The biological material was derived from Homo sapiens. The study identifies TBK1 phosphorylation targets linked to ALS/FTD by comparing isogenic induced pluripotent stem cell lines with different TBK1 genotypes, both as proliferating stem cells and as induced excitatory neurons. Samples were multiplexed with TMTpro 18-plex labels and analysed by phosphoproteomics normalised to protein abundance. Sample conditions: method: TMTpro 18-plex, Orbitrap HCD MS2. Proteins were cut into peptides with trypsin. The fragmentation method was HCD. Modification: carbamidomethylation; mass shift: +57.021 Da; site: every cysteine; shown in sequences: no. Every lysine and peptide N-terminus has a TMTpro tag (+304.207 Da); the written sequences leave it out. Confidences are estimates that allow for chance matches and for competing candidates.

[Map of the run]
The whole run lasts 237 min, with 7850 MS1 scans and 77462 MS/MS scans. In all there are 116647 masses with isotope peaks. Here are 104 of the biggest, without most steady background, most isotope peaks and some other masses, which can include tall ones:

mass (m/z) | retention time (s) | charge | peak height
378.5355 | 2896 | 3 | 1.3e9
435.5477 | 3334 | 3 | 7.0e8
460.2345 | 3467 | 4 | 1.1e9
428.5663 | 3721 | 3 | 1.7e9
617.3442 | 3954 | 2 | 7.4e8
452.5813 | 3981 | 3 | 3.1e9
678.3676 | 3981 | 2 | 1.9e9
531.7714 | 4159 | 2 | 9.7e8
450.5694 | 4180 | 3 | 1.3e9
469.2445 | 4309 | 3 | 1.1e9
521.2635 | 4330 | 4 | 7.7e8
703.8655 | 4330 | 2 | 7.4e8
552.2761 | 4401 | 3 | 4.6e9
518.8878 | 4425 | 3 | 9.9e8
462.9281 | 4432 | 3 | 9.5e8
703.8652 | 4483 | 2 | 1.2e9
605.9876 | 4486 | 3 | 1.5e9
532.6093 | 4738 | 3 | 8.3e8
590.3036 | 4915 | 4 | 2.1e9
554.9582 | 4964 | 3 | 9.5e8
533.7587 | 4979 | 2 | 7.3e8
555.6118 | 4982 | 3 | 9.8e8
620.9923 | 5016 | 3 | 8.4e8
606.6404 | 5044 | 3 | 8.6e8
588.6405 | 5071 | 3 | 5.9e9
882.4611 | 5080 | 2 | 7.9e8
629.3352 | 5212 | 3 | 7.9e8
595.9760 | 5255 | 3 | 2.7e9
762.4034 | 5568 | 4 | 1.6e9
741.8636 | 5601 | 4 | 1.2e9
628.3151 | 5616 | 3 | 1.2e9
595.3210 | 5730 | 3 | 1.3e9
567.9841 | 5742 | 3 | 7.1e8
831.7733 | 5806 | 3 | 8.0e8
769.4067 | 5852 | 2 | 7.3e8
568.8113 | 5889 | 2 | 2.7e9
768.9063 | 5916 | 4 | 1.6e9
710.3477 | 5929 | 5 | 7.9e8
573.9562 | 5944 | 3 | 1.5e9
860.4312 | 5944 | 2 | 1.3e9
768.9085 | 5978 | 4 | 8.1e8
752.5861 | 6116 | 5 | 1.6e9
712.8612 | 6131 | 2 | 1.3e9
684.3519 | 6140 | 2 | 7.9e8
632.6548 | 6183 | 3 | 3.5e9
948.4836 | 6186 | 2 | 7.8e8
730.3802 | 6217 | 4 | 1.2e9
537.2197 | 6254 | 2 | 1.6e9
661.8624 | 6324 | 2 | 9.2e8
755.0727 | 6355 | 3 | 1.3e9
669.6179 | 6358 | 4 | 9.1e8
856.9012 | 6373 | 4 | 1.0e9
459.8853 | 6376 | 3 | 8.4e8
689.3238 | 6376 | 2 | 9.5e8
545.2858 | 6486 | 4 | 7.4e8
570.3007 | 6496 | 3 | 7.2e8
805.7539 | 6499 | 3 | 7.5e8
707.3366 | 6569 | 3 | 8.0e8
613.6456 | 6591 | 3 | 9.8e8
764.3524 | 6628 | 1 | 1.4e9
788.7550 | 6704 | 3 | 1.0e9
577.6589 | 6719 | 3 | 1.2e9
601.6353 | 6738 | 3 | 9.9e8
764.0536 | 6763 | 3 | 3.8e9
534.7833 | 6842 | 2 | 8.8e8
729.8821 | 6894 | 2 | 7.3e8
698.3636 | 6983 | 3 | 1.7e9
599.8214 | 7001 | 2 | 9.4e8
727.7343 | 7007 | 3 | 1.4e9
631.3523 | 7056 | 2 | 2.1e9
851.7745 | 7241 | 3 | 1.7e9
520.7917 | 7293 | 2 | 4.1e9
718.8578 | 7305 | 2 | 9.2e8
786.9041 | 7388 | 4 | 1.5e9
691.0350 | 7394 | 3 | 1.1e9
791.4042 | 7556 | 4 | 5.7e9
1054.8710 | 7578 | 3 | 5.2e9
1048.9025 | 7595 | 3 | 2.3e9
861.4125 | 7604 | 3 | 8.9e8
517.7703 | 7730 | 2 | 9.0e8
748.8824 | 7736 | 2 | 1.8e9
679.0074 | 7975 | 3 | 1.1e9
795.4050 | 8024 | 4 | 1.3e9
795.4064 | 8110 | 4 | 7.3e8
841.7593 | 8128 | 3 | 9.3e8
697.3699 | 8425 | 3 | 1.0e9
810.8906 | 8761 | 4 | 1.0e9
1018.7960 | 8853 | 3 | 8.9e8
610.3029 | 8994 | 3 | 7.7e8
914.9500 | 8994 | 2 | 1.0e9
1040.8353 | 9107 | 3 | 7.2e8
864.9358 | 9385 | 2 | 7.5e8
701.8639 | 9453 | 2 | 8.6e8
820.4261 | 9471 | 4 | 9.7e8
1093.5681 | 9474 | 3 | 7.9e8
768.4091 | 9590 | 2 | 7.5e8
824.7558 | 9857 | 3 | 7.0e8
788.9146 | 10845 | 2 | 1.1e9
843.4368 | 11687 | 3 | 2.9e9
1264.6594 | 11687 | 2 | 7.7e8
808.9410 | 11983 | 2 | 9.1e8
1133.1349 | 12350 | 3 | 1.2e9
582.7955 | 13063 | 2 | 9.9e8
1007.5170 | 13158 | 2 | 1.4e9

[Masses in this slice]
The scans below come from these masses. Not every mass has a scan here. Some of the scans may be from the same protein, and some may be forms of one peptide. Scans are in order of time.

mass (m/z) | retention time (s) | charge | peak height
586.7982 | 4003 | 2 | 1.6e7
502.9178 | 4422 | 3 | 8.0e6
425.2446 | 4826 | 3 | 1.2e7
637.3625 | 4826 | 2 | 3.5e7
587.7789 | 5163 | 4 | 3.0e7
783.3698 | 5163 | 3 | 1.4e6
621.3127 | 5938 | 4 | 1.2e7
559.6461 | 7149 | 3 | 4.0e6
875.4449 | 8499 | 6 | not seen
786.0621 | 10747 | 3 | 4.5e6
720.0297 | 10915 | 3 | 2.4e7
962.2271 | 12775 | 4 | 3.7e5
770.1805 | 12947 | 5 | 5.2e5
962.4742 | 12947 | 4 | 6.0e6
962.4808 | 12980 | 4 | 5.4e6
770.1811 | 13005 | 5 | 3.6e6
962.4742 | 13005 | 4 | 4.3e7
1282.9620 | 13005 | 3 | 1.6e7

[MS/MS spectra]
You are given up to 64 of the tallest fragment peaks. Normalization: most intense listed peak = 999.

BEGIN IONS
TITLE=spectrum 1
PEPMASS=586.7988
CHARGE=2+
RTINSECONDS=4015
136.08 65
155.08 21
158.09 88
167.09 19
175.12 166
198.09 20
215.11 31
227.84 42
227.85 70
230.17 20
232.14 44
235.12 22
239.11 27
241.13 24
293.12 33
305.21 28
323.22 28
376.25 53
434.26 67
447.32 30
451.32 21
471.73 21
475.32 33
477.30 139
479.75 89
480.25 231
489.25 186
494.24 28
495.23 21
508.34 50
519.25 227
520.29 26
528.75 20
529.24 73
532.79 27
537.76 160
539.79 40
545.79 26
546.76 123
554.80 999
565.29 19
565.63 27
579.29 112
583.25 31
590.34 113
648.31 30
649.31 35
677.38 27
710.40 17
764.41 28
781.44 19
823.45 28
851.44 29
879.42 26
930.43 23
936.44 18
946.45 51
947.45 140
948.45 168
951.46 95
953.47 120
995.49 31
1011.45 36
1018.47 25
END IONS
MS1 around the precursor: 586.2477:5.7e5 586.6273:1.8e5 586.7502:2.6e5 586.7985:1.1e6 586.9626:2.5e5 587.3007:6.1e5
Sequences that fit:
1) AVDSSSM(+15.99)R (fairly high, 90%)
Labelled peaks: {"158.09": "y1-NH3", "175.12": "y1", "305.21": "cleaved tag", "376.25": "b1", "447.32": "a2", "475.32": "b2", "519.25": "y5-CH4SO", "554.80": "precursor-CH4SO++", "583.25": "y5", "590.34": "b3", "677.38": "b4", "764.41": "b5", "823.45": "a6", "851.44": "b6"}

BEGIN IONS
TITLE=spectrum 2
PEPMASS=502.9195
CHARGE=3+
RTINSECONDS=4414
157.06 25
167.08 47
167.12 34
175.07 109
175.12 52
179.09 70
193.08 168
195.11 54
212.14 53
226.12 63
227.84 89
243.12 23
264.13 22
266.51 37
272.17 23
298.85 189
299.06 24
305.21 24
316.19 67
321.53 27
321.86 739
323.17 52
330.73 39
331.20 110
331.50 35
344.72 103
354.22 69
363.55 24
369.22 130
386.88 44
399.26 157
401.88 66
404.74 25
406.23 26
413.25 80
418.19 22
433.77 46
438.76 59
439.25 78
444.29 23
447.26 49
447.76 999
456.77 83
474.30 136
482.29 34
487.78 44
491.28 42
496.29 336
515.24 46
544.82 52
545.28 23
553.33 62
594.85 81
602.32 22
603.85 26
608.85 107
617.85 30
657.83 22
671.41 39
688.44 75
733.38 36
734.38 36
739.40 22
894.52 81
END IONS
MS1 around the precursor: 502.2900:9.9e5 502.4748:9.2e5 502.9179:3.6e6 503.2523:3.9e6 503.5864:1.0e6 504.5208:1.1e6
Sequences that fit:
1) RLNHS(+79.97)PPQSS (high, 99%)
Labelled peaks: {"167.12": "internal PP-CO", "175.07": "y2-H2O", "193.08": "y2", "195.11": "internal PP", "226.12": "internal PQ", "305.21": "cleaved tag", "323.17": "internal PPQ", "344.72": "b3++", "404.74": "b4-NH3++", "413.25": "b4++", "418.19": "y4", "447.76": "b5-H3PO4++", "496.29": "b6-H3PO4++", "515.24": "y5", "544.82": "b7-H3PO4++", "545.28": "b6++", "608.85": "b8-H3PO4++", "657.83": "b8++", "671.41": "b3-NH3", "688.44": "b3", "894.52": "b5-H3PO4"}

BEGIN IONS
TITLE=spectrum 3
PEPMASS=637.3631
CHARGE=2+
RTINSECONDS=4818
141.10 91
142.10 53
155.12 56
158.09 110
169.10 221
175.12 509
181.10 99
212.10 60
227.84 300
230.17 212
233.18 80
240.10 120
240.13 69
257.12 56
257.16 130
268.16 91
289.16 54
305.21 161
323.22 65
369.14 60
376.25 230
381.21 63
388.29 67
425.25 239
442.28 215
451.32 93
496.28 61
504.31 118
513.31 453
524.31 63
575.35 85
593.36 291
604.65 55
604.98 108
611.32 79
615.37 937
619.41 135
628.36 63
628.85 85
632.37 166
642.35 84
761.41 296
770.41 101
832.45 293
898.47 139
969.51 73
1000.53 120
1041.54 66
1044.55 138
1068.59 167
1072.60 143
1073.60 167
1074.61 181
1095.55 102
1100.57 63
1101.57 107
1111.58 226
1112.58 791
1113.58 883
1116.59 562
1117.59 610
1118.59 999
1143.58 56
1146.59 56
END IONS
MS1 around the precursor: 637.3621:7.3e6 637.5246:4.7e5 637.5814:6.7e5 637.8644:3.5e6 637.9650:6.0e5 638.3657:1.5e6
Sequences that fit:
1) AQQEAPAVR (high, 99%)
Labelled peaks: {"158.09": "y1-NH3", "175.12": "y1", "240.13": "internal APA", "257.16": "y5++", "268.16": "internal PAV", "305.21": "cleaved tag", "376.25": "b1", "425.25": "y4-NH3", "442.28": "y4", "496.28": "y5-NH3", "504.31": "b2", "513.31": "y5", "628.36": "precursor-H2O++", "628.85": "precursor-NH3++", "632.37": "b3", "642.35": "y6", "761.41": "b4", "770.41": "y7", "832.45": "b5", "898.47": "y8", "1000.53": "b7"}

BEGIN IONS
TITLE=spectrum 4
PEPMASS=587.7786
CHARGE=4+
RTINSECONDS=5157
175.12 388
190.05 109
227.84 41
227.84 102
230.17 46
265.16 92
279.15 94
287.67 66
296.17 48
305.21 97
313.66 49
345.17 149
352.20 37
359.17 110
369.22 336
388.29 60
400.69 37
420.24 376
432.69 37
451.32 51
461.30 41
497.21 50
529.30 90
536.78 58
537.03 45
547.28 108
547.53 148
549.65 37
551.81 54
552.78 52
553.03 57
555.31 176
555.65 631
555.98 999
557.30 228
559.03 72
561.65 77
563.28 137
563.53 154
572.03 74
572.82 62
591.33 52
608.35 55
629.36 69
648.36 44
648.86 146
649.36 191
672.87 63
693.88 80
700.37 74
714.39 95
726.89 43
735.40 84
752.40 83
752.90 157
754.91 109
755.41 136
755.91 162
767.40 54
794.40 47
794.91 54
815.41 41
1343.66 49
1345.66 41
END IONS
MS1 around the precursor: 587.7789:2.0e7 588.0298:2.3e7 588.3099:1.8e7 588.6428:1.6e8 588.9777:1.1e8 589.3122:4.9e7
Sequences that fit:
1) DHCM(+15.99)EITIRNS(+79.97)PYRR (fairly high, 85%)
2) DHCM(+15.99)EIT(+79.97)IRNSPYRR (very low, 15%)
Same sequence; the site is what is uncertain.
Labelled peaks for the first candidate: {"175.12": "y1", "279.15": "b2++", "296.17": "y4++", "305.21": "cleaved tag", "359.17": "b3++", "420.24": "b1", "432.69": "b4++", "497.21": "b5++", "529.30": "a2", "557.30": "b2", "563.28": "precursor-H3PO4++++", "563.53": "precursor-H3PO4++++ M+1", "572.82": "y9-H3PO4++", "591.33": "y4", "629.36": "y10-H3PO4++", "693.88": "y11-H3PO4++", "767.40": "y12-H3PO4++"}

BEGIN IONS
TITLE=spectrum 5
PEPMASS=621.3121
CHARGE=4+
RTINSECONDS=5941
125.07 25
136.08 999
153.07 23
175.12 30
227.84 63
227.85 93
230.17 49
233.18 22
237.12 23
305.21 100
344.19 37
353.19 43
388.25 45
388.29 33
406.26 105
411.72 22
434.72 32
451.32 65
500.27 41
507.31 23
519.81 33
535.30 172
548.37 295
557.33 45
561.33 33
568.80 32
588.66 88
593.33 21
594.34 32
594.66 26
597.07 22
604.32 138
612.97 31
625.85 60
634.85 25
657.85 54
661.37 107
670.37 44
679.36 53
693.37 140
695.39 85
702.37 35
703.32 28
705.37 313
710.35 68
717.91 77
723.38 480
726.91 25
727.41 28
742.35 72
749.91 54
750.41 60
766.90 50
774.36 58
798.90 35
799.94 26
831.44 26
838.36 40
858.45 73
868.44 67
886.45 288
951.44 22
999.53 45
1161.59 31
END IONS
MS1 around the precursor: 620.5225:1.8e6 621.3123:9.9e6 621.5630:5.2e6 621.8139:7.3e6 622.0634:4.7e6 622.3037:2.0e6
Sequences that fit:
1) TESTYLAEM(+15.99)HRQS(+79.97)PK (high, 99%)
Labelled peaks: {"136.08": "immonium Y", "305.21": "cleaved tag", "406.26": "b1", "451.32": "y1", "500.27": "y5++", "507.31": "a2", "519.81": "y6-H3PO4++", "535.30": "b2", "548.37": "y2", "568.80": "y6++", "593.33": "y7-H3PO4++", "594.34": "a3", "604.32": "b3-H2O", "657.85": "y8-H3PO4++", "693.37": "y9-H3PO4++", "695.39": "a4", "705.37": "b4-H2O", "723.38": "b4", "742.35": "b10++", "749.91": "y10-H3PO4++", "750.41": "y10-H3PO4++ M+1", "766.90": "y10-CH4SO++", "798.90": "y10++", "831.44": "y11-H3PO4++", "858.45": "a5", "868.44": "b5-H2O", "886.45": "b5", "999.53": "b6"}

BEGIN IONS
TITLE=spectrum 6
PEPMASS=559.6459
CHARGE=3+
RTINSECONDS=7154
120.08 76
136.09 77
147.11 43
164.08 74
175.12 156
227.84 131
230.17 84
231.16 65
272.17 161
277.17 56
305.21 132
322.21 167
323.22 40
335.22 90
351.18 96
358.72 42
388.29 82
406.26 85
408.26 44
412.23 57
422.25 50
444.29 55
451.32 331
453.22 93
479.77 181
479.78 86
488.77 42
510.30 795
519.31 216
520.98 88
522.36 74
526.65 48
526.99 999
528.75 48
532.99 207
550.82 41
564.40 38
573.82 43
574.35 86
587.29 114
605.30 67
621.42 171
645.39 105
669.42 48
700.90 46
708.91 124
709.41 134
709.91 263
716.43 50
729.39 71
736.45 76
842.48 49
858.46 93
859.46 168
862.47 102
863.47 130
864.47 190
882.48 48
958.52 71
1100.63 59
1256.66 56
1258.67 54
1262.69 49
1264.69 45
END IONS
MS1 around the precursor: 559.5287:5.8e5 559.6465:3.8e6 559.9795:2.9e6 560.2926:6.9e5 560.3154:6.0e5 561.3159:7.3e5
Sequences that fit:
1) RIS(+79.97)AEDGLK (high, 99%)
Labelled peaks: {"231.16": "b1++", "305.21": "cleaved tag", "322.21": "b3-H3PO4++", "422.25": "b5-H3PO4++", "451.32": "y1", "479.77": "b6-H3PO4++", "526.99": "precursor-H3PO4+++", "528.75": "b6++", "564.40": "y2", "621.42": "y3", "736.45": "y4", "958.52": "b6-H3PO4"}

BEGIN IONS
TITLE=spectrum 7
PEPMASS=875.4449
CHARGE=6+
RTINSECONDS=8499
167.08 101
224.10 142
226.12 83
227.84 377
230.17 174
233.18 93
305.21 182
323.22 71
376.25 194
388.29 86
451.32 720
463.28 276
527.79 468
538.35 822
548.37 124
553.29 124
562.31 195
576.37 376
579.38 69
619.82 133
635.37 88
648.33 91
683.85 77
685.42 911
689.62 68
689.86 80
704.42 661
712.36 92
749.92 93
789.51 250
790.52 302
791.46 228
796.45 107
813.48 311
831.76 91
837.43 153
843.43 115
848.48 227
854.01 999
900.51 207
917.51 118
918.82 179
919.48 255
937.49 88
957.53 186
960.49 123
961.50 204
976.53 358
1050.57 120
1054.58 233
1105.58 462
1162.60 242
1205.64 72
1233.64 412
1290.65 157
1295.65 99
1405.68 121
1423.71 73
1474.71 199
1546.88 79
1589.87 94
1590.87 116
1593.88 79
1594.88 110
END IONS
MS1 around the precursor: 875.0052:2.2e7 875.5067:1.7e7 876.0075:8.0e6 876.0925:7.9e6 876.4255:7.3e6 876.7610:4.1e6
Sequences that fit: unknown

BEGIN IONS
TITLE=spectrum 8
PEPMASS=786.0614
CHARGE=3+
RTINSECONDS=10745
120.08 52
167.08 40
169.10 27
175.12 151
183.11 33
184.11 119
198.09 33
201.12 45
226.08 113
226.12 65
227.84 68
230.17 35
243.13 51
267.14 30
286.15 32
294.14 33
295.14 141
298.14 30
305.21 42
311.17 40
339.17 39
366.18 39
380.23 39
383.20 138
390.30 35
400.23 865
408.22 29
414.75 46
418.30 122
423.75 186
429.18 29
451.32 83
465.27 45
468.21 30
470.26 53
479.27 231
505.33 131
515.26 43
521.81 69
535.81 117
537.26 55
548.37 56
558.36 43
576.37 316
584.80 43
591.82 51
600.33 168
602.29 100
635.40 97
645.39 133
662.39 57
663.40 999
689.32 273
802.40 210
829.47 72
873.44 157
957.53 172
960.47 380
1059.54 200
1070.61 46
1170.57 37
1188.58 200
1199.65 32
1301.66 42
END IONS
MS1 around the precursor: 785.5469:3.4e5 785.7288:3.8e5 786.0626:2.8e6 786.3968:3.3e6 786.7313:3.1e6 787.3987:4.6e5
Sequences that fit:
1) LSASPS(+79.97)QIEVSALSSDPQR (fairly high, 95%)
Labelled peaks: {"175.12": "y1", "183.11": "internal LS-H2O", "201.12": "internal LS", "226.12": "internal PQ", "243.13": "internal IE", "286.15": "y2-NH3", "305.21": "cleaved tag", "383.20": "y3-NH3", "390.30": "a1", "400.23": "y3", "418.30": "b1", "470.26": "internal QIEV", "505.33": "b2", "515.26": "y4", "548.37": "a3", "558.36": "b3-H2O", "576.37": "b3", "602.29": "y5", "635.40": "a4", "645.39": "b4-H2O", "663.40": "b4", "689.32": "y6", "802.40": "y7", "829.47": "b6-H3PO4", "873.44": "y8", "957.53": "b7-H3PO4", "960.47": "y9", "1059.54": "y10", "1070.61": "b8-H3PO4", "1170.57": "y11-H2O", "1188.58": "y11", "1199.65": "b9-H3PO4", "1301.66": "y12"}

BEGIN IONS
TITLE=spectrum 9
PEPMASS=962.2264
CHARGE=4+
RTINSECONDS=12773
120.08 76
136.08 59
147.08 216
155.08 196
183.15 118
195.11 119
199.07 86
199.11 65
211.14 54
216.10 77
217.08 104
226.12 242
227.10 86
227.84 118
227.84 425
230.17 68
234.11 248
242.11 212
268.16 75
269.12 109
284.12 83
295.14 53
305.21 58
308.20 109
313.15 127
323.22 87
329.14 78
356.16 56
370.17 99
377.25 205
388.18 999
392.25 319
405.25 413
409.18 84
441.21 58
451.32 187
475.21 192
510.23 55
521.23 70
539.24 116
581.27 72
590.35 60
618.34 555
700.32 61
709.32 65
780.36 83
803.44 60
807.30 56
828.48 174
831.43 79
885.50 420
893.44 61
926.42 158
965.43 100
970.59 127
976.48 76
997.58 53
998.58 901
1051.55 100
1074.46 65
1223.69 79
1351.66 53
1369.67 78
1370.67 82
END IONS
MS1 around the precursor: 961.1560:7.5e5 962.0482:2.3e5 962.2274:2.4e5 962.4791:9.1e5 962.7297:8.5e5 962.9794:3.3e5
Sequences that fit:
1) SPEPLGLPQSQSAQALT(+79.97)PPPIPNGSAPEGPASPGSQ (low, 40%)
2) SPEPLGLPQSQSAQALTPPPIPNGS(+79.97)APEGPASPGSQ (very low, 20%)
3) SPEPLGLPQS(+79.97)QSAQALTPPPIPNGSAPEGPASPGSQ (very low, 15%)
4) SPEPLGLPQSQS(+79.97)AQALTPPPIPNGSAPEGPASPGSQ (very low, 10%)
Same sequence; the site is what is uncertain.
Labelled peaks for the first candidate: {"147.08": "y1", "155.08": "internal GP", "183.15": "internal PL-CO", "195.11": "internal PP", "199.11": "internal PE-CO", "211.14": "internal PL", "216.10": "y2-H2O", "217.08": "y2-NH3", "226.12": "internal PQ", "227.10": "internal PE", "234.11": "y2", "242.11": "internal SPG", "268.16": "internal PLG", "269.12": "internal PNG", "284.12": "internal PEG", "295.14": "internal PQS-H2O", "305.21": "cleaved tag", "308.20": "internal PPI", "313.15": "internal PQS", "329.14": "internal SPGS", "356.16": "internal PNGS", "370.17": "y4-H2O", "388.18": "y4", "392.25": "b1", "405.25": "internal PPPI", "441.21": "internal PQSQ", "475.21": "y5", "539.24": "internal PEGPAS", "590.35": "a3", "618.34": "b3", "700.32": "y8", "828.48": "b5", "885.50": "b6", "926.42": "y10", "970.59": "a7", "998.58": "b7", "1223.69": "b9"}

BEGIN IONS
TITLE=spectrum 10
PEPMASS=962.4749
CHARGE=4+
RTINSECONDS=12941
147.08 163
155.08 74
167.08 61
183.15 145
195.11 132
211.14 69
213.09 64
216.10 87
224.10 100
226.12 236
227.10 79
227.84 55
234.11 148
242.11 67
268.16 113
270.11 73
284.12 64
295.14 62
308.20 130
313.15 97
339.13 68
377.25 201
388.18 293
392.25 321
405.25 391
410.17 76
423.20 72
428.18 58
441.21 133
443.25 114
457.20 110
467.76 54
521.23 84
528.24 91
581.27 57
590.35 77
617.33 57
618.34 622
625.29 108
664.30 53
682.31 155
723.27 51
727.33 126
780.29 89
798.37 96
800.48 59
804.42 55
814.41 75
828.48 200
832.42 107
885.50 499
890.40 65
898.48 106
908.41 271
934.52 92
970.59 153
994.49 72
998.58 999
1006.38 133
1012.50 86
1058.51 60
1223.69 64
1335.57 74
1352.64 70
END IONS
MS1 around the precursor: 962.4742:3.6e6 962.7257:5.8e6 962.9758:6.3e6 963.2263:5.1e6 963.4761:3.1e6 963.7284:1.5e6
Sequences that fit:
1) SPEPLGLPQSQSAQALTPPPIPN(+0.98)GSAPEGPAS(+79.97)PGSQ (fairly high, 85%)
Labelled peaks: {"147.08": "y1", "155.08": "internal GP", "183.15": "internal PL-CO", "195.11": "internal PP", "211.14": "internal PL", "213.09": "internal PN(+0.98)", "216.10": "y2-H2O", "224.10": "internal PGS-H2O", "226.12": "internal PQ", "227.10": "internal PE", "234.11": "y2", "242.11": "internal PGS", "268.16": "internal PLG", "270.11": "internal PN(+0.98)G", "284.12": "internal PEG", "295.14": "internal PQS-H2O", "308.20": "internal PPI", "313.15": "internal PQS", "388.18": "y4", "392.25": "b1", "405.25": "internal PPPI", "428.18": "internal PN(+0.98)GSA", "441.21": "internal PQSQ", "457.20": "y5-H3PO4", "528.24": "y6-H3PO4", "590.35": "a3", "617.33": "internal PPPIPN(+0.98)", "618.34": "b3", "625.29": "y7-H3PO4", "682.31": "y8-H3PO4", "723.27": "y7", "780.29": "y8", "800.48": "a5", "828.48": "b5", "885.50": "b6", "908.41": "y10-H3PO4", "970.59": "a7", "998.58": "b7", "1006.38": "y10", "1223.69": "b9", "1335.57": "y15-H3PO4"}

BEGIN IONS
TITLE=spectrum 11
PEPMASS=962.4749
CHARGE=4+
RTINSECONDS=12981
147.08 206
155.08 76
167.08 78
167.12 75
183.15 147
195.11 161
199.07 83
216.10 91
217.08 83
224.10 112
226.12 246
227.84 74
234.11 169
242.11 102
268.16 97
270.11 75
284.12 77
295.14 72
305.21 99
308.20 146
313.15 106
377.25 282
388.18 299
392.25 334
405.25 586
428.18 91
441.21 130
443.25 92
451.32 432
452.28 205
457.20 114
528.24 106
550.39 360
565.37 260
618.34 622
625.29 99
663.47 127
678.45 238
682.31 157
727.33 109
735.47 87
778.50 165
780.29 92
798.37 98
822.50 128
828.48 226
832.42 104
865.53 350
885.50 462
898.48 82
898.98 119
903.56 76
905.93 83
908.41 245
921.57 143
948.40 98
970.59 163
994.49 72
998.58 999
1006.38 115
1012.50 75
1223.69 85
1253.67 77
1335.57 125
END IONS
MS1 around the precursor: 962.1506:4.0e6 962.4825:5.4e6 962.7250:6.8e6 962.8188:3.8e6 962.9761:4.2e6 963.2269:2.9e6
Same precursor as scan 10. Shared peaks include that scan's b6, b7, b9, y1, y2, y4, y8 and y10.
Sequences that fit:
1) SPEPLGLPQSQSAQALTPPPIPN(+0.98)GSAPEGPAS(+79.97)PGSQ (fairly high, 90%)
Labelled peaks: {"147.08": "y1", "155.08": "internal GP", "167.12": "internal PP-CO", "195.11": "internal PP", "216.10": "y2-H2O", "217.08": "y2-NH3", "224.10": "internal PGS-H2O", "226.12": "internal PQ", "234.11": "y2", "242.11": "internal PGS", "268.16": "internal PLG", "270.11": "internal PN(+0.98)G", "284.12": "internal PEG", "295.14": "internal PQS-H2O", "305.21": "cleaved tag", "308.20": "internal PPI", "313.15": "internal PQS", "388.18": "y4", "392.25": "b1", "405.25": "internal PPPI", "428.18": "internal PN(+0.98)GSA", "441.21": "internal PQSQ", "457.20": "y5-H3PO4", "528.24": "y6-H3PO4", "618.34": "b3", "625.29": "y7-H3PO4", "682.31": "y8-H3PO4", "780.29": "y8", "828.48": "b5", "885.50": "b6", "908.41": "y10-H3PO4", "970.59": "a7", "998.58": "b7", "1006.38": "y10", "1223.69": "b9", "1335.57": "y15-H3PO4"}

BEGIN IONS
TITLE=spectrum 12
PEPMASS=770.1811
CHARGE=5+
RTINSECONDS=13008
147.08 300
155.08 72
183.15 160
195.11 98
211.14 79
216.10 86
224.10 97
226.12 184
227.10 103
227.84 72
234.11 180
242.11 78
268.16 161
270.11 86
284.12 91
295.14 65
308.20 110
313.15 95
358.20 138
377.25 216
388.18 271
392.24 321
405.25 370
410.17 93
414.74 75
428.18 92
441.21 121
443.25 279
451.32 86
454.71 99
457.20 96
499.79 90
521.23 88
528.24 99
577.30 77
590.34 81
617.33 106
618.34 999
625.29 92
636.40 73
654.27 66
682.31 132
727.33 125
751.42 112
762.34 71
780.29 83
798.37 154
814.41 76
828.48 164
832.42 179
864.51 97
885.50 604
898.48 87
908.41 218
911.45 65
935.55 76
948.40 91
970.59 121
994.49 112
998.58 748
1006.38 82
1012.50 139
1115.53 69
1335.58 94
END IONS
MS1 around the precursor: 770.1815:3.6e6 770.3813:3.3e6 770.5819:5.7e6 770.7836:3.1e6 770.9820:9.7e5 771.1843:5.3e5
Same neutral mass as scan 10, in a different charge state. Recurring here: that scan's b5, b6, b7, y1, y2, y4, y8 and y10.
Sequences that fit:
1) SPEPLGLPQSQSAQALTPPPIPN(+0.98)GSAPEGPAS(+79.97)PGSQ (fairly high, 90%)
Labelled peaks: {"147.08": "y1", "155.08": "internal GP", "183.15": "internal PL-CO", "195.11": "internal PP", "211.14": "internal PL", "216.10": "y2-H2O", "224.10": "internal PGS-H2O", "226.12": "internal PQ", "227.10": "internal PE", "234.11": "y2", "242.11": "internal PGS", "268.16": "internal PLG", "270.11": "internal PN(+0.98)G", "284.12": "internal PEG", "295.14": "internal PQS-H2O", "308.20": "internal PPI", "313.15": "internal PQS", "388.18": "y4", "392.24": "b1", "405.25": "internal PPPI", "428.18": "internal PN(+0.98)GSA", "441.21": "internal PQSQ", "457.20": "y5-H3PO4", "528.24": "y6-H3PO4", "577.30": "internal PPIPN(+0.98)G", "590.34": "a3", "617.33": "internal PPPIPN(+0.98)", "618.34": "b3", "625.29": "y7-H3PO4", "682.31": "y8-H3PO4", "780.29": "y8", "828.48": "b5", "885.50": "b6", "908.41": "y10-H3PO4", "970.59": "a7", "998.58": "b7", "1006.38": "y10", "1335.58": "y15-H3PO4"}

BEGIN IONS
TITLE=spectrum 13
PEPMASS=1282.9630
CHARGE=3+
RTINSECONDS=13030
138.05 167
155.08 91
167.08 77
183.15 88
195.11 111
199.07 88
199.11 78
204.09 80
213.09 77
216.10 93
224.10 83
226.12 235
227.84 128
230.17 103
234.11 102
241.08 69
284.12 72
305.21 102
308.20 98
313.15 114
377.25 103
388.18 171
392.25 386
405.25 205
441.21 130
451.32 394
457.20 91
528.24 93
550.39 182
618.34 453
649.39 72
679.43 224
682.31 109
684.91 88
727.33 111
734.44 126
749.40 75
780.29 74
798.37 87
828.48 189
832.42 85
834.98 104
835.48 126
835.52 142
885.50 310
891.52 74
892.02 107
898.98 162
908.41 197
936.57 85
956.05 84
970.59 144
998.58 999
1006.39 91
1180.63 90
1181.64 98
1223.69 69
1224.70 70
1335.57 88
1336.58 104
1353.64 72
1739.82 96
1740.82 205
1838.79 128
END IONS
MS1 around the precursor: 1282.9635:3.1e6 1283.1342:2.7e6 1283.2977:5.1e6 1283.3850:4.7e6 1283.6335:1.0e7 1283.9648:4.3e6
Same neutral mass as scan 12, in a different charge state and at about the same time. The peaks in common include that scan's b3, b5, b6, b7, y2, y4, y8 and y10.
Sequences that fit:
1) SPEPLGLPQSQSAQALTPPPIPN(+0.98)GSAPEGPAS(+79.97)PGSQ (fairly high, 90%)
Labelled peaks: {"216.10": "y2-H2O", "226.12": "internal GPA", "234.11": "y2", "284.12": "internal PEG", "305.21": "cleaved tag", "308.20": "internal PPI", "313.15": "internal PQS", "388.18": "y4", "392.25": "b1", "405.25": "internal PPPI", "441.21": "internal PQSQ", "457.20": "y5-H3PO4", "528.24": "y6-H3PO4", "618.34": "b3", "682.31": "y8-H3PO4", "780.29": "y8", "828.48": "b5", "885.50": "b6", "908.41": "y10-H3PO4", "970.59": "a7", "998.58": "b7", "1006.39": "y10", "1223.69": "b9", "1224.70": "b9 M+1", "1335.57": "y15-H3PO4", "1336.58": "y15-H3PO4 M+1", "1739.82": "y19-H3PO4"}

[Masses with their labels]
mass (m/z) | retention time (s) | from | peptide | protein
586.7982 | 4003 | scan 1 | AVDSSSM(+15.99)R | TCERG1
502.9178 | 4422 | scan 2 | RLNHS(+79.97)PPQSS | RBM26
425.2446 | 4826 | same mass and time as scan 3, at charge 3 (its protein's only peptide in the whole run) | AQQEAPAVR | DDX28 (rests on one peptide)
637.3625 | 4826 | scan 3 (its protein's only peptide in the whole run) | AQQEAPAVR | DDX28 (rests on one peptide)
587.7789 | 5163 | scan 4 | DHCM(+15.99)EITIRNS(+79.97)PYRR (site uncertain) | CDK11A
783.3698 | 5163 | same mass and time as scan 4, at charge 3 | DHCM(+15.99)EITIRNS(+79.97)PYRR (site uncertain) | CDK11A
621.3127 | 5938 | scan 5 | TESTYLAEM(+15.99)HRQS(+79.97)PK | GRAMD1B
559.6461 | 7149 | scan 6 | RIS(+79.97)AEDGLK | CDK11A (or a close relative)
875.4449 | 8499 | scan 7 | unlabelled | -
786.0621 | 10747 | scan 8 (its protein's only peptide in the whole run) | LSASPS(+79.97)QIEVSALSSDPQR | SLCO4C1 (rests on one peptide)
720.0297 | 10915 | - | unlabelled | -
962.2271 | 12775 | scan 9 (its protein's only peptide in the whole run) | SPEPLGLPQSQSAQALT(+79.97)PPPIPNGSAPEGPASPGSQ (site uncertain) | PPP6R1 (rests on one peptide)
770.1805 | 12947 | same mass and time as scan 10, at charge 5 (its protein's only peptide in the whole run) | SPEPLGLPQSQSAQALTPPPIPN(+0.98)GSAPEGPAS(+79.97)PGSQ | PPP6R1 (rests on one peptide)
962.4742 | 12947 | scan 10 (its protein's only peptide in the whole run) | SPEPLGLPQSQSAQALTPPPIPN(+0.98)GSAPEGPAS(+79.97)PGSQ | PPP6R1 (rests on one peptide)
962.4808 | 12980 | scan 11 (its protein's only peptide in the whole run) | SPEPLGLPQSQSAQALTPPPIPN(+0.98)GSAPEGPAS(+79.97)PGSQ | PPP6R1 (rests on one peptide)
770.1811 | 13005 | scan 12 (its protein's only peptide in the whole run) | SPEPLGLPQSQSAQALTPPPIPN(+0.98)GSAPEGPAS(+79.97)PGSQ | PPP6R1 (rests on one peptide)
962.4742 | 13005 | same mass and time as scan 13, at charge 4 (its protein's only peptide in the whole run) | SPEPLGLPQSQSAQALTPPPIPN(+0.98)GSAPEGPAS(+79.97)PGSQ | PPP6R1 (rests on one peptide)
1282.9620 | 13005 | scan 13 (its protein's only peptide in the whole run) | SPEPLGLPQSQSAQALTPPPIPN(+0.98)GSAPEGPAS(+79.97)PGSQ | PPP6R1 (rests on one peptide)

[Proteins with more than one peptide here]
- Scans 4 and 6: 2 peptides of Cyclin-dependent kinase 11A (CDK11A, Q9UQ88). These scans cover residues 55-69 and 699-707 of its 783 residues. 1 of the peptides could also come from a close relative.